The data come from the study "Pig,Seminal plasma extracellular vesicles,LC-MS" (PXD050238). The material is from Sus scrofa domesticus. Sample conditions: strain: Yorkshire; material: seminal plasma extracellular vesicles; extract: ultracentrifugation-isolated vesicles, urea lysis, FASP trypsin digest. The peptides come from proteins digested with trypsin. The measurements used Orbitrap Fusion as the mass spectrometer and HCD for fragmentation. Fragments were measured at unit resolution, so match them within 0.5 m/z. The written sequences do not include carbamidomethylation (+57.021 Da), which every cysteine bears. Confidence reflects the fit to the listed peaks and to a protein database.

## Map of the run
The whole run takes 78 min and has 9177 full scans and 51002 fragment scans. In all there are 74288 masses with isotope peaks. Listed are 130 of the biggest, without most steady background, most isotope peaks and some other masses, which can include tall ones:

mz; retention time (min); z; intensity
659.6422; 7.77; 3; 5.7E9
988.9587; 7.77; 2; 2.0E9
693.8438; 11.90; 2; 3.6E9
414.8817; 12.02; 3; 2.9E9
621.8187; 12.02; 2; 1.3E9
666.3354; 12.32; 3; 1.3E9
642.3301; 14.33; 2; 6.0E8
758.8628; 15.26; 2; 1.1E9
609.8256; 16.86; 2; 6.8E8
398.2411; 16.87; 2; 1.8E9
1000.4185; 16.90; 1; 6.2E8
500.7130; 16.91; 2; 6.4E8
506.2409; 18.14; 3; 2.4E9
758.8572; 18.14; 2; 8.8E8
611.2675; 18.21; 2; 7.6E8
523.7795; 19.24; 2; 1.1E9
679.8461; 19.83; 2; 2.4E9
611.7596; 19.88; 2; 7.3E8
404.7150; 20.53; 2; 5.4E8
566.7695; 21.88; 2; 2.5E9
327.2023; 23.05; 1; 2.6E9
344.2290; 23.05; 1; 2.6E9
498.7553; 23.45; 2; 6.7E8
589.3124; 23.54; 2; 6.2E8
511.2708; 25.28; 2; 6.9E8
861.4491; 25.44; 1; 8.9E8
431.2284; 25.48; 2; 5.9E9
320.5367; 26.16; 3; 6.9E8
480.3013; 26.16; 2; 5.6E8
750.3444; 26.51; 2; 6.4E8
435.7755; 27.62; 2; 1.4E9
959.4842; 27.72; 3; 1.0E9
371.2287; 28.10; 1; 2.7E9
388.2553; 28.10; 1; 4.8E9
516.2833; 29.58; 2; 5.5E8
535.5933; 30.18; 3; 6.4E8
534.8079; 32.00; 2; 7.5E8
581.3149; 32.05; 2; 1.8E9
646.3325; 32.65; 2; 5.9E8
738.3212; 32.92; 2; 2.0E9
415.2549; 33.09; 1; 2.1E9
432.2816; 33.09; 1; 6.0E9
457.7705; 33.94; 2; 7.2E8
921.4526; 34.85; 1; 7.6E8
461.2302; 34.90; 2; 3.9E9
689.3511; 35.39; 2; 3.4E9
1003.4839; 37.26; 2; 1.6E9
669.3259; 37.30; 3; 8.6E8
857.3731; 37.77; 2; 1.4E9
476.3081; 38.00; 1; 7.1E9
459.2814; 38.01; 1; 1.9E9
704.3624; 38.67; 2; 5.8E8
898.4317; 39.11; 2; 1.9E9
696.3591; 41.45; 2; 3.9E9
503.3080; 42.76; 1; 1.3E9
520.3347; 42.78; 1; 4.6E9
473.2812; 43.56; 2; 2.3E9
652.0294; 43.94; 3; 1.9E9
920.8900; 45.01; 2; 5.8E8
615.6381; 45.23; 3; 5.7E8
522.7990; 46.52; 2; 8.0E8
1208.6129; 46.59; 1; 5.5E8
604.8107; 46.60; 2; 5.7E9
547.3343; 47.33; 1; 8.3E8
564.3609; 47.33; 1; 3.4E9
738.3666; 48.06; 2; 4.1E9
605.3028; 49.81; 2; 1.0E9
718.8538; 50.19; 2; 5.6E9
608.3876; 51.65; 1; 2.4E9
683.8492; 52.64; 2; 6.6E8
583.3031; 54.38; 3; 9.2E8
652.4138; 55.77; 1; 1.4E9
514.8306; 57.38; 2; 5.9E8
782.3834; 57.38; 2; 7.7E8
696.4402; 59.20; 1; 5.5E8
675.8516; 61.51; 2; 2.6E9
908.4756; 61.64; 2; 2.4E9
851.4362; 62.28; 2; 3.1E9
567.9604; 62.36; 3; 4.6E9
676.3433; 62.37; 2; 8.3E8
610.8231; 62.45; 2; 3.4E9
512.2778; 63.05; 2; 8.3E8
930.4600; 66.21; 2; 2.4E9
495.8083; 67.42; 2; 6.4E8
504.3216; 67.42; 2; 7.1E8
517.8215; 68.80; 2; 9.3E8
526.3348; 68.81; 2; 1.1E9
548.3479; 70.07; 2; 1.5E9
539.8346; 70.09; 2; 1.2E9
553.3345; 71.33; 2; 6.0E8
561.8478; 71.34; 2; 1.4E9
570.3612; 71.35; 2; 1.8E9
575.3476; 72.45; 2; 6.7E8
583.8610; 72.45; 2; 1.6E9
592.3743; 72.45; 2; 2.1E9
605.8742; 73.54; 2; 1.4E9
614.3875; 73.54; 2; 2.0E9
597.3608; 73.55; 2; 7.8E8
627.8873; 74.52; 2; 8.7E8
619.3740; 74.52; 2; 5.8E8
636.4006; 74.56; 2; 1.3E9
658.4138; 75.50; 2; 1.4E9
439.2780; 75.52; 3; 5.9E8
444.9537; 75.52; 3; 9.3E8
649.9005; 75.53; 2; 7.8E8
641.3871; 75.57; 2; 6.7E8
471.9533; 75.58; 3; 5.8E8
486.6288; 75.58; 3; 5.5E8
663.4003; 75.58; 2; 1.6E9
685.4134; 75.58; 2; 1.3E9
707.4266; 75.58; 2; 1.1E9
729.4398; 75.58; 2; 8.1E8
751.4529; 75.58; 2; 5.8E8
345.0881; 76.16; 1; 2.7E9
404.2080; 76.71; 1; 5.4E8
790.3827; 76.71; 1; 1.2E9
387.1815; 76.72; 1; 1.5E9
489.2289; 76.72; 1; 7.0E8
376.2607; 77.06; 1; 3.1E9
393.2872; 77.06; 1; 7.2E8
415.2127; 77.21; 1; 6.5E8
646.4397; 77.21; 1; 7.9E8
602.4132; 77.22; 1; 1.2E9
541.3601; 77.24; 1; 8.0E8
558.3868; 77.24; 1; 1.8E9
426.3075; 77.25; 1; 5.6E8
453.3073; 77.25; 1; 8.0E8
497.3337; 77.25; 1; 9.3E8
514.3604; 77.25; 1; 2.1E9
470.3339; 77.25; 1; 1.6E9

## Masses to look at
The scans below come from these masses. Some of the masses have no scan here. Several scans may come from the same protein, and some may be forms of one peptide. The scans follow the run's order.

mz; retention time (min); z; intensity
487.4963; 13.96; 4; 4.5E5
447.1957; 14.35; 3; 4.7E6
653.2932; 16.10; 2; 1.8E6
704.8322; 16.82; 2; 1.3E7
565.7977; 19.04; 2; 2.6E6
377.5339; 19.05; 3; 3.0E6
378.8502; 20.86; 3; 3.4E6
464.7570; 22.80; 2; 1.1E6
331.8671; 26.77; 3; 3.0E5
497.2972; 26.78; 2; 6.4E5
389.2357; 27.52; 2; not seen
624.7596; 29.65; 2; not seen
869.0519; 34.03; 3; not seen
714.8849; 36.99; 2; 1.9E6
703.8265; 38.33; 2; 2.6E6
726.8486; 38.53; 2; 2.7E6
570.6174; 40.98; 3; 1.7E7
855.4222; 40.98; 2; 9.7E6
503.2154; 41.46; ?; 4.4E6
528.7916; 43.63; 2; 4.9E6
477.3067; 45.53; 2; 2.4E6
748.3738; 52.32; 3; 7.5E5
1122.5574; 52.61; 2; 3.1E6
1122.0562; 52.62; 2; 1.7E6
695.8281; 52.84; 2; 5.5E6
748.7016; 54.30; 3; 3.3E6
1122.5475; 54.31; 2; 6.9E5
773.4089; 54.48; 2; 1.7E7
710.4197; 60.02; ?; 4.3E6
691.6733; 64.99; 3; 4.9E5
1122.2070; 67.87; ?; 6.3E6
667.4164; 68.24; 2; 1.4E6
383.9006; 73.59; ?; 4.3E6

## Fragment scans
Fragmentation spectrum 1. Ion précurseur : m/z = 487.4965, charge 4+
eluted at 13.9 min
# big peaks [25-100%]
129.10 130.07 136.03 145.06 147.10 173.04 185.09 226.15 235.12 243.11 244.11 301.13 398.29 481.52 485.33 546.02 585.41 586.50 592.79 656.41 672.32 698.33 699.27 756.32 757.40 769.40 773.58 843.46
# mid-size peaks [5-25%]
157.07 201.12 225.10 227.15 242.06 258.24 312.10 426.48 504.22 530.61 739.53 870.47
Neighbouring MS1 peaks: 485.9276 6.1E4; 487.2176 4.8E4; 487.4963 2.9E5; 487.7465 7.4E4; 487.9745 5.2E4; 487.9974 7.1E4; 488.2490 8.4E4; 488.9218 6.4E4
What each peak is:
147.10 y1 +K
244.11 y2 +P
485.33 y5 +PGS
756.32 y8 +PSS
843.46 y9 +S
173.04 b2 +TA
870.47 b8
129.10 y1-H2O
226.15 y2-H2O
242.06 b3-H2O
145.06 a2
Best match: TASRPEDLPHSPSSPGSPK
Certainty: probable, 90%
Protein: Leucine rich repeat containing 16A (LRRC16A, A0A0B8S056)

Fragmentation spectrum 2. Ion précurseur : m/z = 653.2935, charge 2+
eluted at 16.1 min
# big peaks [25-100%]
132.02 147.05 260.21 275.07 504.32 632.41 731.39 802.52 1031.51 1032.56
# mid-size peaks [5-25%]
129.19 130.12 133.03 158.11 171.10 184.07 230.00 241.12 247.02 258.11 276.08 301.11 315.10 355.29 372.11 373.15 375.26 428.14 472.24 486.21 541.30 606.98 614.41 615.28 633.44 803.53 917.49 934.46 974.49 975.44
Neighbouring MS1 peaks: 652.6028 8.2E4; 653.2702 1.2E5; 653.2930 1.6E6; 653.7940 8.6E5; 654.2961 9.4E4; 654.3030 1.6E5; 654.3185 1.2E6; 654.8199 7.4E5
What each peak is:
147.05 y1 +K
260.21 y2 +L
375.26 y3 +D
504.32 y4 +E
632.41 y5 +Q
731.39 y6 +V
802.52 y7 +A
917.49 y8 +D
974.49 y9 +G
1031.51 y10 +G
275.07 b2 +NC
129.19 y1-H2O
614.41 y5-H2O
615.28 y5-NH3
258.11 b2-NH3
315.10 b3-NH3
372.11 b4-NH3
486.21 b5-H2O
247.02 a2
633.44 y5 isotope
803.53 y7 isotope
975.44 y9 isotope
1032.56 y10 isotope
Best match: NCGGDAVQEDLK
Certainty: secure, 99%
Protein: Leucine rich repeat containing 16A (LRRC16A, A0A0B8S056)

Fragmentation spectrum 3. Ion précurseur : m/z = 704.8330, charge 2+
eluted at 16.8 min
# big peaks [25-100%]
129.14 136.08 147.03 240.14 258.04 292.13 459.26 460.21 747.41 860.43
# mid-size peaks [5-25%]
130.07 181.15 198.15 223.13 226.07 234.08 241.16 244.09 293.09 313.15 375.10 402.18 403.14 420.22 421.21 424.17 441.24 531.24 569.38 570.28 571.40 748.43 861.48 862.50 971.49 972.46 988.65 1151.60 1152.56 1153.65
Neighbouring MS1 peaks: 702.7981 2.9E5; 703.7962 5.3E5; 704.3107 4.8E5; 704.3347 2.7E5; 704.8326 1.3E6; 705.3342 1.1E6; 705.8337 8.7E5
What each peak is:
147.03 y1 +K
234.08 y2 +S
459.26 y4 +PQ
747.41 y6 +CQ
860.43 y7 +L
988.65 y8 +Q
1151.60 y9 +Y
258.04 b2 +EQ
421.21 b3 +Y
129.14 y1-H2O
441.24 y4-H2O
569.38 y5-H2O
570.28 y5-NH3
971.49 y8-NH3
240.14 b2-H2O
403.14 b3-H2O
531.24 b4-H2O
136.08 imm(Y)
460.21 y4 isotope
571.40 y5-NH3 isotope
748.43 y6 isotope
861.48 y7 isotope
972.46 y8-NH3 isotope
Best match: EQYQLCQPQSK
Certainty: secure, 99%
Protein: Ephrin-A1 (EFNA1, Q06AS9)

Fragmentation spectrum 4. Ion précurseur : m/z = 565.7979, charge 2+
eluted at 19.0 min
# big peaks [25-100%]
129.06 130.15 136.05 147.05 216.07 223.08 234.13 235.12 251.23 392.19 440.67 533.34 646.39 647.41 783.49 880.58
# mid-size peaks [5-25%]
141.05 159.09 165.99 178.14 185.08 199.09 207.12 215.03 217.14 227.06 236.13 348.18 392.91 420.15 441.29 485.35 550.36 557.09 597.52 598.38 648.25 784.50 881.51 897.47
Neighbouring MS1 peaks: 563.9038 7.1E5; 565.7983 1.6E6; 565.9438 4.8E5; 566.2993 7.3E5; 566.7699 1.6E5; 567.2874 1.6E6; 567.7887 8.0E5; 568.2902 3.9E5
What each peak is:
147.05 y1 +K
234.13 y2 +S
420.15 y4 +AN[Deamidated]
533.34 y5 +L
646.39 y6 +L
783.49 y7 +H
392.19 y7 2+
880.58 y8 +P
440.67 y8 2+
251.23 b2 +YS
348.18 b3 +P
485.35 b4 +H
598.38 b5 +L
897.47 b8 +LAN[Deamidated]
129.06 y1-H2O
223.08 a2
557.09 precursor-H2O 2+
784.50 y7 isotope
881.51 y8 isotope
Best match: YSPHLLAN[Deamidated]SK
Certainty: probable, 95%
Protein: Adenosine deaminase (ADA, A0A0B8RW47)

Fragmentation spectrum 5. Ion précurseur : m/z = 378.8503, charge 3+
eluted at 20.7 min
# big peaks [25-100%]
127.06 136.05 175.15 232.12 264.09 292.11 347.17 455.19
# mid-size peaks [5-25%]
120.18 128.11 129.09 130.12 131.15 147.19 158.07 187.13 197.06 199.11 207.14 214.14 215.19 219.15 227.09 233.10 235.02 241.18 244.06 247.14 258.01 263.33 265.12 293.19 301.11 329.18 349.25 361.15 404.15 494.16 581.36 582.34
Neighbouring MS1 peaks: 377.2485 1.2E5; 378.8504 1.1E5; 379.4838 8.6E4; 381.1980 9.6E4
What each peak is: none
Best match: none found

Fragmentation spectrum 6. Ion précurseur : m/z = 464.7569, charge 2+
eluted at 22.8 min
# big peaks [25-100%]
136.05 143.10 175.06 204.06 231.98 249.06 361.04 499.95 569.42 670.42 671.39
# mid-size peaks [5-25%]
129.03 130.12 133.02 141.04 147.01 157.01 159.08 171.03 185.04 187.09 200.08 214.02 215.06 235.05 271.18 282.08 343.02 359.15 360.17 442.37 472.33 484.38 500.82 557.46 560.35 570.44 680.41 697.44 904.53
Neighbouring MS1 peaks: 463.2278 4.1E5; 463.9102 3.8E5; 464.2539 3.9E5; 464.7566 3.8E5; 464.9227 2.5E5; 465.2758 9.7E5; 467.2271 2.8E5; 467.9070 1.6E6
What each peak is:
175.06 y1 +R
359.15 y3 +AL
472.33 y4 +L
569.42 y5 +P
697.44 y6 +Q
231.98 b2 +CA
360.17 b3 +Q
157.01 y1-H2O
271.18 y2-NH3
680.41 y6-NH3
214.02 b2-H2O
343.02 b3-NH3
133.02 a1
204.06 a2
570.44 y5 isotope
Best match: CAQPLALR
Certainty: secure, 99%
Protein: Leucine-rich repeat-containing protein 26 (A0A480DIZ4)

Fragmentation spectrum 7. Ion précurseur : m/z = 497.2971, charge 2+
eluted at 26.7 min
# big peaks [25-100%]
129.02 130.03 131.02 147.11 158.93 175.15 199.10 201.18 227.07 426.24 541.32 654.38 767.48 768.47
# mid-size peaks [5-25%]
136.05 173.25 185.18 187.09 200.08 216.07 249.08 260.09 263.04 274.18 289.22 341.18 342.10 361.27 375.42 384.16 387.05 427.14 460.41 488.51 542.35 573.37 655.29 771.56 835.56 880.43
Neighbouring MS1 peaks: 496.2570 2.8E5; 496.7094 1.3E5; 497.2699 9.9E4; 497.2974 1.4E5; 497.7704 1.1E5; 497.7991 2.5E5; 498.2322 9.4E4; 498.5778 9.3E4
What each peak is:
175.15 y1 +R
289.22 y2 +N
426.24 y3 +H
541.32 y4 +D
654.38 y5 +L
767.48 y6 +L
384.16 y6 2+
880.43 y7 +L
227.07 b2 +IL
375.42 y6-H2O 2+
199.10 a2
488.51 precursor-H2O 2+
427.14 y3 isotope
542.35 y4 isotope
655.29 y5 isotope
768.47 y6 isotope
Best match: ILLLDHNR
Certainty: secure, 99%
Protein: Leucine-rich repeat-containing protein 26 (A0A480DIZ4)

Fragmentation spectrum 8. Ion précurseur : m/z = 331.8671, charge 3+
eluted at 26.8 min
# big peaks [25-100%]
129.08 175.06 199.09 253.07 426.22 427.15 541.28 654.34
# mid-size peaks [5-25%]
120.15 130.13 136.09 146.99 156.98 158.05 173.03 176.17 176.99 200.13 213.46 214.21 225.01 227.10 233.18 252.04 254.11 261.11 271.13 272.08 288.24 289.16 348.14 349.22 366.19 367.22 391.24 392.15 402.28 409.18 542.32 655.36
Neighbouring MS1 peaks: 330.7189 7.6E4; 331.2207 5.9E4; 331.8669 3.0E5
The same neutral mass as scan 7, at another charge and at about the same time. Recurring here: that scan's y1, y2, y3, y4 and y5.
What each peak is:
175.06 y1 +R
289.16 y2 +N
426.22 y3 +H
541.28 y4 +D
654.34 y5 +L
158.05 y1-NH3
409.18 y3-NH3
199.09 a2
227.10 b2 or b4 2+
271.13 y4 2+ or y2-H2O
427.15 y3 isotope
542.32 y4 isotope
655.36 y5 isotope
Best match: ILLLDHNR
Certainty: secure, 99%
Protein: Leucine-rich repeat-containing protein 26 (A0A480DIZ4)

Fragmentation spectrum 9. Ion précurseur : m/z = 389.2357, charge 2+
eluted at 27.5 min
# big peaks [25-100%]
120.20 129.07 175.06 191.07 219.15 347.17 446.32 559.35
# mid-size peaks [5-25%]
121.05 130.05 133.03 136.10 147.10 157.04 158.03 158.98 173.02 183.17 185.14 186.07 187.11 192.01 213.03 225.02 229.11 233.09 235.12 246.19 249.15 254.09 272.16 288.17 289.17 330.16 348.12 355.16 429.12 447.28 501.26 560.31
What each peak is:
175.06 y1 +R
246.19 y2 +A
347.17 y3 +T
446.32 y4 +V
559.35 y5 +L
219.15 b2 +AF
157.04 y1-H2O
229.11 y2-NH3
330.16 y3-NH3
191.07 a2
120.20 imm(F)
447.28 y4 isotope
560.31 y5 isotope
Best match: AFLVTAR
Certainty: secure, 98%
Protein: Leucine rich repeat containing 16A (LRRC16A, A0A0B8S056)

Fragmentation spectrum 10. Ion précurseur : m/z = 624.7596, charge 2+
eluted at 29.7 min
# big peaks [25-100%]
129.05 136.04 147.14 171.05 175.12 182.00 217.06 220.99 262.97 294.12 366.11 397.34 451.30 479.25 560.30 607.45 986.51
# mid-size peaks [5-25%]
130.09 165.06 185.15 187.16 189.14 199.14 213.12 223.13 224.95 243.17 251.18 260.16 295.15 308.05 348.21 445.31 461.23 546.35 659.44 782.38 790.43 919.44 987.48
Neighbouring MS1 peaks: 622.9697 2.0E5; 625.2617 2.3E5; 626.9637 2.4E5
What each peak is:
147.14 y1 +K
294.12 y2 +F
782.38 y6
986.51 y8 +GF
262.97 b2 +DM[Oxidation]
129.05 y1-H2O
987.48 y8 isotope
Best match: DM[Oxidation]GFTEEEFK
Certainty: probable, 90%
Protein: Adenosine deaminase (ADA, A0A0B8RW47)

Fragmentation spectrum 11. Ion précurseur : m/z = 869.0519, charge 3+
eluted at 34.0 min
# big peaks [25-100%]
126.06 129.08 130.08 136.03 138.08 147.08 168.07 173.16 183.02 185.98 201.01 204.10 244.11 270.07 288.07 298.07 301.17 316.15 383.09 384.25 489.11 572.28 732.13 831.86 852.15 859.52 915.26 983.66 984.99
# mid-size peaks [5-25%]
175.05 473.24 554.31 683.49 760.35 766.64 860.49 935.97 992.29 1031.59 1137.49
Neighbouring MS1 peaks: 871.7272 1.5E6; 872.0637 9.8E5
What each peak is: none
Best match: no peptide assigned

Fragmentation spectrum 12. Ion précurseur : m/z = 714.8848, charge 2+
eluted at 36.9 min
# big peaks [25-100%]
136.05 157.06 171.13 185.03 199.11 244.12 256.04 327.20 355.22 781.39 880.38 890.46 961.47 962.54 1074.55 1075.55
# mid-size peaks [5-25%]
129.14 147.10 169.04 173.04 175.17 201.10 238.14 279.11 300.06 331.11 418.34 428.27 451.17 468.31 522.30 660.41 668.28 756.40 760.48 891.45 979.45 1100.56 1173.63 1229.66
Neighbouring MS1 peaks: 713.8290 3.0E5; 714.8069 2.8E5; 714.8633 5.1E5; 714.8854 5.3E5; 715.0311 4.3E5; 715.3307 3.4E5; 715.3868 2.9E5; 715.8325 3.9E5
What each peak is:
147.10 y1 +K
244.12 y2 +P
331.11 y3 +S
418.34 y4 +S
660.41 y6 +EL
890.46 y8 +TE
961.47 y9 +A
1074.55 y10 +L
1173.63 y11 +V
185.03 b2 +SP
256.04 b3 +A
355.22 b4 +V
468.31 b5 +L
129.14 y1-H2O
238.14 b3-H2O
522.30 b6-NH3
880.38 b9-H2O
157.06 a2
327.20 a4
891.45 y8 isotope
962.54 y9 isotope
Best match: SPAVLATEELSSPK
Certainty: secure, 99%
Protein: Leucine rich repeat containing 16A (LRRC16A, A0A0B8S056)

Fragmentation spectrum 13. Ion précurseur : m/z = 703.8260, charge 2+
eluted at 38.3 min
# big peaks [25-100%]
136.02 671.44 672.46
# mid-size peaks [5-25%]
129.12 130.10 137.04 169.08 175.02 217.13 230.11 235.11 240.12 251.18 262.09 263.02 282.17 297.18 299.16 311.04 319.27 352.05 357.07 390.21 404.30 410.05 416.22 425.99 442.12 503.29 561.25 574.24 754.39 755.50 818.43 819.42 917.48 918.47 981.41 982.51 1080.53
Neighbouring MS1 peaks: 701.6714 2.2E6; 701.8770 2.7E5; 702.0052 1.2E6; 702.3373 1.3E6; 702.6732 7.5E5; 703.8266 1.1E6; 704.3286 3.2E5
What each peak is:
175.02 y1 +R
262.09 y2 +S
319.27 y3 +G
390.21 y4 +A
503.29 y5 +I
574.24 y6 +A
671.44 y7 +P
818.43 y8 +M[Oxidation]
410.05 y8 2+
981.41 y9 +Y
263.02 b2 +FD
425.99 b3 +Y
235.11 a2
561.25 a4
136.02 imm(Y)
672.46 y7 isotope
Best match: FDYYM[Oxidation]PAIAGSR
Certainty: secure, 99%
Protein: Adenosine deaminase (ADA, A0A0B8RW47)

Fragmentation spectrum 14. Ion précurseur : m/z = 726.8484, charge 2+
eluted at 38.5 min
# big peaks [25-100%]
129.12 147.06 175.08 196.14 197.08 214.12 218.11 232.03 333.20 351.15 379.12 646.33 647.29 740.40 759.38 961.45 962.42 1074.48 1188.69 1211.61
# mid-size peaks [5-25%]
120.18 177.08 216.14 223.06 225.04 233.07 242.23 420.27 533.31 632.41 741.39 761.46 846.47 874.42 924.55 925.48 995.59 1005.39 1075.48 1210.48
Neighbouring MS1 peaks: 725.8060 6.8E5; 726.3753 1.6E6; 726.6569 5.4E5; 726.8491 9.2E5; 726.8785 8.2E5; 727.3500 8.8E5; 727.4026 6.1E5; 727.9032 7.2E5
What each peak is:
333.20 y3 +EGK
646.33 y6 +PSE
759.38 y7 +L
874.42 y8 +D
961.45 y9 +S
1074.48 y10 +I
175.08 b2 +SS
232.03 b3 +G
379.12 b4 +F
129.12 y1-H2O
214.12 b3-H2O
351.15 a4
147.06 y1 or a2
120.18 imm(F)
647.29 y6 isotope
962.42 y9 isotope
1075.48 y10 isotope
Best match: SSGFISDLPSEEGK
Certainty: secure, 99%
Protein: Leucine rich repeat containing 16A (LRRC16A, A0A0B8S056)

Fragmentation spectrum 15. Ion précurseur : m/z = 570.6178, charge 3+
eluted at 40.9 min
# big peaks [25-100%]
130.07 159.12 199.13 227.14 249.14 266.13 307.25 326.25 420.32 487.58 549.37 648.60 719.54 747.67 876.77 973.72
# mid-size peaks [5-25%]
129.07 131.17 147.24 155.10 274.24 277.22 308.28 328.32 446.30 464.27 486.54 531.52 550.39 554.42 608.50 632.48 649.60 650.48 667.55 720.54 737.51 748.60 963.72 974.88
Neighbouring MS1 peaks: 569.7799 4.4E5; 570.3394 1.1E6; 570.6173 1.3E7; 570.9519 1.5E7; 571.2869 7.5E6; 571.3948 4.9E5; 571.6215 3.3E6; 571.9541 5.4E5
What each peak is:
147.24 y1 +K
307.25 y2 +C
420.32 y3 +L
549.37 y4 +E
648.60 y5 +V
747.67 y6 +V
876.77 y7 +E
973.72 y8 +P
487.58 y8 2+
266.13 b2 +HQ
464.27 b4 +PT
650.48 b5 +W
737.51 b6 +S
963.72 b8 +PE
446.30 b4-H2O
632.48 b5-H2O
719.54 b6-H2O
159.12 imm(W)
550.39 y4 isotope
649.60 y5 isotope
720.54 b6-H2O isotope
748.60 y6 isotope
974.88 y8 isotope
Best match: HQPTWSPEVVELCK
Certainty: secure, 99%
Protein: Adenosine deaminase (ADA, A0A0B8RW47)

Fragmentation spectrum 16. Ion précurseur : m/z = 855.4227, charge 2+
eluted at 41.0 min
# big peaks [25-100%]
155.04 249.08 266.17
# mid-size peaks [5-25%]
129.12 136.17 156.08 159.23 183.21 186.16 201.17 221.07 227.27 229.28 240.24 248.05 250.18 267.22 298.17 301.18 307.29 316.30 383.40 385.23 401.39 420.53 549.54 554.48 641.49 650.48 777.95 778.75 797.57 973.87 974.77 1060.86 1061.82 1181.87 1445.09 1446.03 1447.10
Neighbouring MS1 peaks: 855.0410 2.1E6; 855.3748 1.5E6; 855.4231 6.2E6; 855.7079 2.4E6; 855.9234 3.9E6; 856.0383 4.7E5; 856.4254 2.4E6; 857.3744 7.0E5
Same neutral mass as scan 15, at another charge and at about the same time. Shared peaks include that scan's b2, b5, y2, y3, y4 and y8.
What each peak is:
307.29 y2 +CK
420.53 y3 +L
549.54 y4 +E
973.87 y8
1060.86 y9 +S
1445.09 y12 +PTW
266.17 b2 +HQ
650.48 b5 +PTW
159.23 imm(W)
974.77 y8 isotope
1446.03 y12 isotope
Best match: HQPTWSPEVVELCK
Certainty: probable, 90%
Protein: Adenosine deaminase (ADA, A0A0B8RW47)

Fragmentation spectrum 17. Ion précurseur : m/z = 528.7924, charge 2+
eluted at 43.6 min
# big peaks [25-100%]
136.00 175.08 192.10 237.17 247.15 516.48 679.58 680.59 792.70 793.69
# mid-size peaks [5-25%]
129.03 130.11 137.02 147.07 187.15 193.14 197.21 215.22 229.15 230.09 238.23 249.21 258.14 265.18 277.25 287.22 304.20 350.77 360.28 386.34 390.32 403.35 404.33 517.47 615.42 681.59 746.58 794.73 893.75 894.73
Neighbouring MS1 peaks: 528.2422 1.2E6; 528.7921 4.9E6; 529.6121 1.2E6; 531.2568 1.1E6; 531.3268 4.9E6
What each peak is:
175.08 y1 +R
304.20 y2 +E
403.35 y3 +V
516.48 y4 +L
679.58 y5 +Y
792.70 y6 +L
893.75 y7 +T
265.18 b2 +YT
287.22 y2-NH3
386.34 y3-NH3
247.15 b2-H2O
360.28 b3-H2O
237.17 a2
404.33 y3 isotope
680.59 y5 isotope
Best match: YTLYLVER
Certainty: secure, 99%
Protein: Ephrin-A1 (EFNA1, Q06AS9)

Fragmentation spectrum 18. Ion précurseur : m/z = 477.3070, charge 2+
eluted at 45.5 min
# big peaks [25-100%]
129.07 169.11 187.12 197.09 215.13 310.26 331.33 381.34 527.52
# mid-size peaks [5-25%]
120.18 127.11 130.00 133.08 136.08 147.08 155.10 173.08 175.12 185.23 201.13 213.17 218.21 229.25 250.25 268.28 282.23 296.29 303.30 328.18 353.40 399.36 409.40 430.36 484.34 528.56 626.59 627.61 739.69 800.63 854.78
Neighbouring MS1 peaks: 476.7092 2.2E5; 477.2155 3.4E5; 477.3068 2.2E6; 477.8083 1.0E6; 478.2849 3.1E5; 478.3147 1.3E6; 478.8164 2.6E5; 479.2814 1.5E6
What each peak is:
147.08 y1 +K
218.21 y2 +A
331.33 y3 +I
430.36 y4 +V
527.52 y5 +P
626.59 y6 +V
739.69 y7 +I
854.78 y8 +N[Deamidated]
215.13 b2 +VN[Deamidated]
328.18 b3 +I
129.07 y1-H2O
201.13 y2-NH3
197.09 b2-H2O
310.26 b3-H2O
409.40 b4-H2O
187.12 a2
399.36 a4
528.56 y5 isotope
627.61 y6 isotope
Best match: VN[Deamidated]IVPVIAK
Certainty: secure, 99%
Protein: Septin-2 (SEPTIN2, A0A287BJ05)

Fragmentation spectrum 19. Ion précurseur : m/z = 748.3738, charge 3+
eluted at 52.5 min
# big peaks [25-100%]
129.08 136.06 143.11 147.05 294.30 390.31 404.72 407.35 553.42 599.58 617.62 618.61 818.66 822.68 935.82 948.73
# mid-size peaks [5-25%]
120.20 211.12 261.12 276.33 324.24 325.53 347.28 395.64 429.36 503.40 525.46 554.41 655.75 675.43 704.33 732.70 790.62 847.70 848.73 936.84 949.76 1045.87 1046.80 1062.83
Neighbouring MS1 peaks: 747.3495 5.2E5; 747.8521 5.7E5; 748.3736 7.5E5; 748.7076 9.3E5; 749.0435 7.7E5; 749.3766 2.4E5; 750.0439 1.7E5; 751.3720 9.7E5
What each peak is:
294.30 y2 +FK
407.35 y3 +I
261.12 y4 2+ +L
617.62 y5 +P
732.70 y6 +D
847.70 y7 +D
948.73 y8 +T
1062.83 y9 +N
276.33 b2 +FK
390.31 b3 +N
818.66 b7
599.58 y5-H2O
790.62 a7
120.20 imm(F)
136.06 imm(Y)
949.76 y8 isotope
Best match: FKNDQANYSLNTDDPLIFK
Certainty: secure, 99%
Protein: Adenosine deaminase (ADA, A0A0B8RW47)

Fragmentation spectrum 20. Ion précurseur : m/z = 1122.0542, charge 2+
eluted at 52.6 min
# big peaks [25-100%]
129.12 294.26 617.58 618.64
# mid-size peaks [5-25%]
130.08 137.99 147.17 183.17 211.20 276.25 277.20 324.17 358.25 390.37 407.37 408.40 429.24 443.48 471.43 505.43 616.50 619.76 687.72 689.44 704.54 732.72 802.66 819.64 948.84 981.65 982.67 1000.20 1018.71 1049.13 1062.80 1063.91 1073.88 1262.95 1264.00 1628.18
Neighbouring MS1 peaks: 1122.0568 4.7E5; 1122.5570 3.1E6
The same neutral mass as scan 19, at another charge and at about the same time. Shared peaks include that scan's b2, b3, y2, y3, y5, y6, y8 and y9.
What each peak is:
147.17 y1 +K
294.26 y2 +F
407.37 y3 +I
617.58 y5 +PL
732.72 y6 +D
948.84 y8 +TD
1062.80 y9 +N
1262.95 y11 +SL
276.25 b2 +FK
390.37 b3 +N
505.43 b4 +D
704.54 b6 +QA
981.65 b8 +NY
129.12 y1-H2O
616.50 b5-NH3
687.72 b6-NH3
618.64 y5 isotope
1063.91 y9 isotope
1264.00 y11 isotope
Best match: FKNDQANYSLNTDDPLIFK
Certainty: secure, 99%
Protein: Adenosine deaminase (ADA, A0A0B8RW47)

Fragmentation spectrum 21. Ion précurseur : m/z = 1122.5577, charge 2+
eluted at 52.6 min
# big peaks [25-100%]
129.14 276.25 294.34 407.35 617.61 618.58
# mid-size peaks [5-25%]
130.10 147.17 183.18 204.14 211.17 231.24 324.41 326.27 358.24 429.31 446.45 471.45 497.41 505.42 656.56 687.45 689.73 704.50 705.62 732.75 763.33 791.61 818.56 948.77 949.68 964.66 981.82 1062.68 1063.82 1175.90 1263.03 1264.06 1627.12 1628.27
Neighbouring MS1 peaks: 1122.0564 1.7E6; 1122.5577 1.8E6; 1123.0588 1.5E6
What each peak is:
147.17 y1 +K
294.34 y2 +F
407.35 y3 +I
617.61 y5 +PL
732.75 y6 +D
948.77 y8 +TD
1062.68 y9 +N
1175.90 y10 +L
1263.03 y11 +S
276.25 b2 +FK
505.42 b4 +ND
704.50 b6 +QA
818.56 b7 +N
981.82 b8 +Y
1627.12 b14
129.14 y1-H2O
687.45 b6-NH3
964.66 b8-NH3
618.58 y5 isotope
949.68 y8 isotope
1063.82 y9 isotope
1628.27 b14 isotope
Best match: FKNDQANYSLNTDDPLIFK at M+1
Certainty: secure, 99%
Protein: Adenosine deaminase (ADA, A0A0B8RW47)

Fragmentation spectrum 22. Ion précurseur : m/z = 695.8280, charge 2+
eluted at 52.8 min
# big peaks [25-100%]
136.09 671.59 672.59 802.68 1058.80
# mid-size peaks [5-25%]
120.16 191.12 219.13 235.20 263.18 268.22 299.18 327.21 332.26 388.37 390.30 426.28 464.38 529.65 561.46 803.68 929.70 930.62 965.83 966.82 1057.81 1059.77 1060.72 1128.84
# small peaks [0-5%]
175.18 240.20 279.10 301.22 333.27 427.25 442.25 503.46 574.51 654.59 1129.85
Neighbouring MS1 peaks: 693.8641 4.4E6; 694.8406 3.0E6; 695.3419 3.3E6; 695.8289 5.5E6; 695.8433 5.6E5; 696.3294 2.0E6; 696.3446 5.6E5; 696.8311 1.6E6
Against scan 13, this peptide measures about 16.00 Da lighter. The peaks in common include scan 13's b2, b3, y1, y4, y5, y6 and y7. Moved by the same mass: that scan's y8 to 802.68, y9 to 965.83.
What each peak is:
175.18 y1 +R
390.30 y4 +AGS
503.46 y5 +I
574.51 y6 +A
671.59 y7 +P
802.68 y8 +M
965.83 y9 +Y
1128.84 y10 +Y
263.18 b2 +FD
426.28 b3 +Y
301.22 y3-H2O
654.59 y7-NH3
235.20 a2
561.46 a4
136.09 imm(Y)
427.25 b3 isotope
672.59 y7 isotope
803.68 y8 isotope
966.82 y9 isotope
Best match: FDYYMPAIAGSR
Certainty: secure, 99%
Protein: Adenosine deaminase (ADA, A0A0B8RW47)

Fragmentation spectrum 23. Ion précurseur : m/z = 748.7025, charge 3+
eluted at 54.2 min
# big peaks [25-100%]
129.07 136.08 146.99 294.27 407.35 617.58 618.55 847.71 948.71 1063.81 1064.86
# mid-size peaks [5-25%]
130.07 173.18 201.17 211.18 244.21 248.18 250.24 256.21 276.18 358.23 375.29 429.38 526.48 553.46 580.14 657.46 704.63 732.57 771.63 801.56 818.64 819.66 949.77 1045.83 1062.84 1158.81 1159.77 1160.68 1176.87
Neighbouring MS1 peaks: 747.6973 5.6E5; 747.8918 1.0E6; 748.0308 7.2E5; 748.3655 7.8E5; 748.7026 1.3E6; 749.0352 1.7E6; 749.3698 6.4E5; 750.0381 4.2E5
Compared with scan 19, the neutral mass is about 0.99 Da heavier. Shared peaks include scan 19's b7, y2, y3, y5, y6, y7 and y8.
What each peak is:
294.27 y2 +FK
407.35 y3 +I
617.58 y5 +PL
732.57 y6 +D
847.71 y7 +D
948.71 y8 +T
1063.81 y9 +N[Deamidated]
1176.87 y10 +L
704.63 b6
818.64 b7 +N
129.07 y1-H2O
1159.77 y10-NH3
580.14 y10-H2O 2+
801.56 b7-NH3
248.18 a2
276.18 b2 or y2-H2O
136.08 imm(Y)
618.55 y5 isotope
949.77 y8 isotope
1064.86 y9 isotope
Best match: FKNDQANYSLN[Deamidated]TDDPLIFK
Certainty: favoured, 75%
Other candidates: FKNDQAN[Deamidated]YSLNTDDPLIFK (outside chance, 15%)
Protein: Adenosine deaminase (ADA, A0A0B8RW47)

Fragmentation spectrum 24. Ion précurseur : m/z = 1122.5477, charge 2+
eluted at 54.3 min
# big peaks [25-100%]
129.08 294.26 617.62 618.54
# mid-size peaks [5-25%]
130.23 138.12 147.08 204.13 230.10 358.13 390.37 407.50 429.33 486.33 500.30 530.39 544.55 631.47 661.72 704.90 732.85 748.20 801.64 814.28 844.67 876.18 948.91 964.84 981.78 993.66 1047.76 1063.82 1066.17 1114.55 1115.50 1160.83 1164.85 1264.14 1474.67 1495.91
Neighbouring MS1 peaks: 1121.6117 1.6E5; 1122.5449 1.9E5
Compared with scan 19, this peptide measures about 0.98 Da heavier. The peaks in common include scan 19's b3, y2, y3, y5, y6 and y8.
What each peak is:
147.08 y1 +K
294.26 y2 +F
407.50 y3 +I
617.62 y5 +PL
732.85 y6 +D
948.91 y8 +TD
1063.82 y9 +N[Deamidated]
390.37 b3 +FKN
981.78 b8
129.08 y1-H2O
801.64 b7-NH3
1164.85 b10-NH3
1495.91 b13-NH3
618.54 y5 isotope
Best match: FKNDQANYSLN[Deamidated]TDDPLIFK
Certainty: probable, 90%
Protein: Adenosine deaminase (ADA, A0A0B8RW47)

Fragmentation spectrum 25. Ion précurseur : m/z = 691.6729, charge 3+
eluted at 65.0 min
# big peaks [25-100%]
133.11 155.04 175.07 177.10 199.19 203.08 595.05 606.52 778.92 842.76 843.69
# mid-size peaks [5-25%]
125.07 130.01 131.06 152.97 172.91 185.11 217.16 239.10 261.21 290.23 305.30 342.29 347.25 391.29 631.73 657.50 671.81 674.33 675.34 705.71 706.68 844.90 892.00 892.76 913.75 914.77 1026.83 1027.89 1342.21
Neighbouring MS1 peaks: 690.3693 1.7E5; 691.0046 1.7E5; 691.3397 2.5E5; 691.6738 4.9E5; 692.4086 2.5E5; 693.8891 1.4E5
What each peak is:
606.52 y5
705.71 y6 +V
842.76 y7 +H
913.75 y8 +A
1026.83 y9 +L
671.81 y12 2+ +SEV
595.05 y16 3+
203.08 b2 +MA
290.23 b3 +S
175.07 y1 or a2
706.68 y6 isotope
Best match: MASPEDVSEVLAHVGTCLR at M+2
Certainty: secure, 99%
Protein: Leucine rich repeat containing 16A (LRRC16A, A0A0B8S056)

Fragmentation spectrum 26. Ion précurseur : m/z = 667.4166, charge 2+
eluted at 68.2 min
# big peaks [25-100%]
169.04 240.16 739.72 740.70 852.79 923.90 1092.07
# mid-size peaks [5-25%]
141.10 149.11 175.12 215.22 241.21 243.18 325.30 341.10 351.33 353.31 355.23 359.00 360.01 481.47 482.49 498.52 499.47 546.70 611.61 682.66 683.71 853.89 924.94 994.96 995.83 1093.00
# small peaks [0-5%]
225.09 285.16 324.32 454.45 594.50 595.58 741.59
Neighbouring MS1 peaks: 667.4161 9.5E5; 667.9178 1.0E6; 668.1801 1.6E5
What each peak is:
175.12 y1 +R
498.52 y4 +PLL
611.61 y5 +L
682.66 y6 +A
739.72 y7 +G
852.79 y8 +L
923.90 y9 +A
994.96 y10 +A
1092.07 y11 +P
546.70 y11 2+
243.18 b2 +LE
481.47 y4-NH3
594.50 y5-NH3
215.22 a2
454.45 a5
499.47 y4 isotope
683.71 y6 isotope
740.70 y7 isotope
853.89 y8 isotope
924.94 y9 isotope
995.83 y10 isotope
1093.00 y11 isotope
Best match: LEPAALGALPLLR
Certainty: secure, 99%
Protein: Leucine-rich repeat-containing protein 26 (A0A480DIZ4)

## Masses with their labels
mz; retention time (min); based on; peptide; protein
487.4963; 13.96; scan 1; TASRPEDLPHSPSSPGSPK; LRRC16A
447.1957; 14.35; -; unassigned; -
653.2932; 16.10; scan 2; NCGGDAVQEDLK; LRRC16A
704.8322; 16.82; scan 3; EQYQLCQPQSK; EFNA1
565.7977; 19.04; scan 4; YSPHLLAN[Deamidated]SK; ADA
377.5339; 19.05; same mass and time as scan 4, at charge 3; YSPHLLAN[Deamidated]SK; ADA
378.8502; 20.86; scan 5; unassigned; -
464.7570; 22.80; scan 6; CAQPLALR; Leucine-rich repeat-containing protein 26 (A0A480DIZ4)
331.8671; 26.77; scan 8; ILLLDHNR; Leucine-rich repeat-containing protein 26 (A0A480DIZ4)
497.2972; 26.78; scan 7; ILLLDHNR; Leucine-rich repeat-containing protein 26 (A0A480DIZ4)
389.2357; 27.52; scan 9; AFLVTAR; LRRC16A
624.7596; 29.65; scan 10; DM[Oxidation]GFTEEEFK; ADA
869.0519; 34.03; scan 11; unassigned; -
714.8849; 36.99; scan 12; SPAVLATEELSSPK; LRRC16A
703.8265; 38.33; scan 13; FDYYM[Oxidation]PAIAGSR; ADA
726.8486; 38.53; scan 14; SSGFISDLPSEEGK; LRRC16A
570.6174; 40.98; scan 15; HQPTWSPEVVELCK; ADA
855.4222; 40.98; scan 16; HQPTWSPEVVELCK; ADA
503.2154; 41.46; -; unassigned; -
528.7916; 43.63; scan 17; YTLYLVER; EFNA1
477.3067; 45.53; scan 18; VN[Deamidated]IVPVIAK; SEPTIN2
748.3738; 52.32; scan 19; FKNDQANYSLNTDDPLIFK; ADA
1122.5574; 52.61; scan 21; FKNDQANYSLNTDDPLIFK at M+1; ADA
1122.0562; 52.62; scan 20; FKNDQANYSLNTDDPLIFK; ADA
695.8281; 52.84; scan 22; FDYYMPAIAGSR; ADA
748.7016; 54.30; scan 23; FKNDQANYSLN[Deamidated]TDDPLIFK (site uncertain); ADA
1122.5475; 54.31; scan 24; FKNDQANYSLN[Deamidated]TDDPLIFK; ADA
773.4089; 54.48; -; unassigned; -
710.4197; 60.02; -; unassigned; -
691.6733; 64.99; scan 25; MASPEDVSEVLAHVGTCLR at M+2; LRRC16A
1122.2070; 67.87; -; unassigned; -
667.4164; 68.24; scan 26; LEPAALGALPLLR; Leucine-rich repeat-containing protein 26 (A0A480DIZ4)
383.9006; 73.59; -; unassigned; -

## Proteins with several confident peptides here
- Scans 1, 2, 9, 12, 14 and 25: 6 peptides of Leucine rich repeat containing 16A (LRRC16A, A0A0B8S056). These scans cover residues 53-59, 97-115, 707-718, 967-980, 1082-1095 and 1274-1292 of its 1370 residues.
- Scans 3 and 17: 2 peptides of Ephrin-A1 (EFNA1, Q06AS9). These scans cover residues 67-85 of its 205 residues.
- Scans 4, 10, 13, 15, 16, 19, 20, 21, 22, 23 and 24: 5 peptides of Adenosine deaminase (ADA, A0A0B8RW47). These scans cover residues 65-76, 102-111, 157-170, 283-301 and 314-323 of its 363 residues.
- Scans 6, 7, 8 and 26: 3 peptides of Leucine-rich repeat-containing protein 26 (A0A480DIZ4). These scans cover residues 75-82, 158-170 and 280-287 of its 358 residues.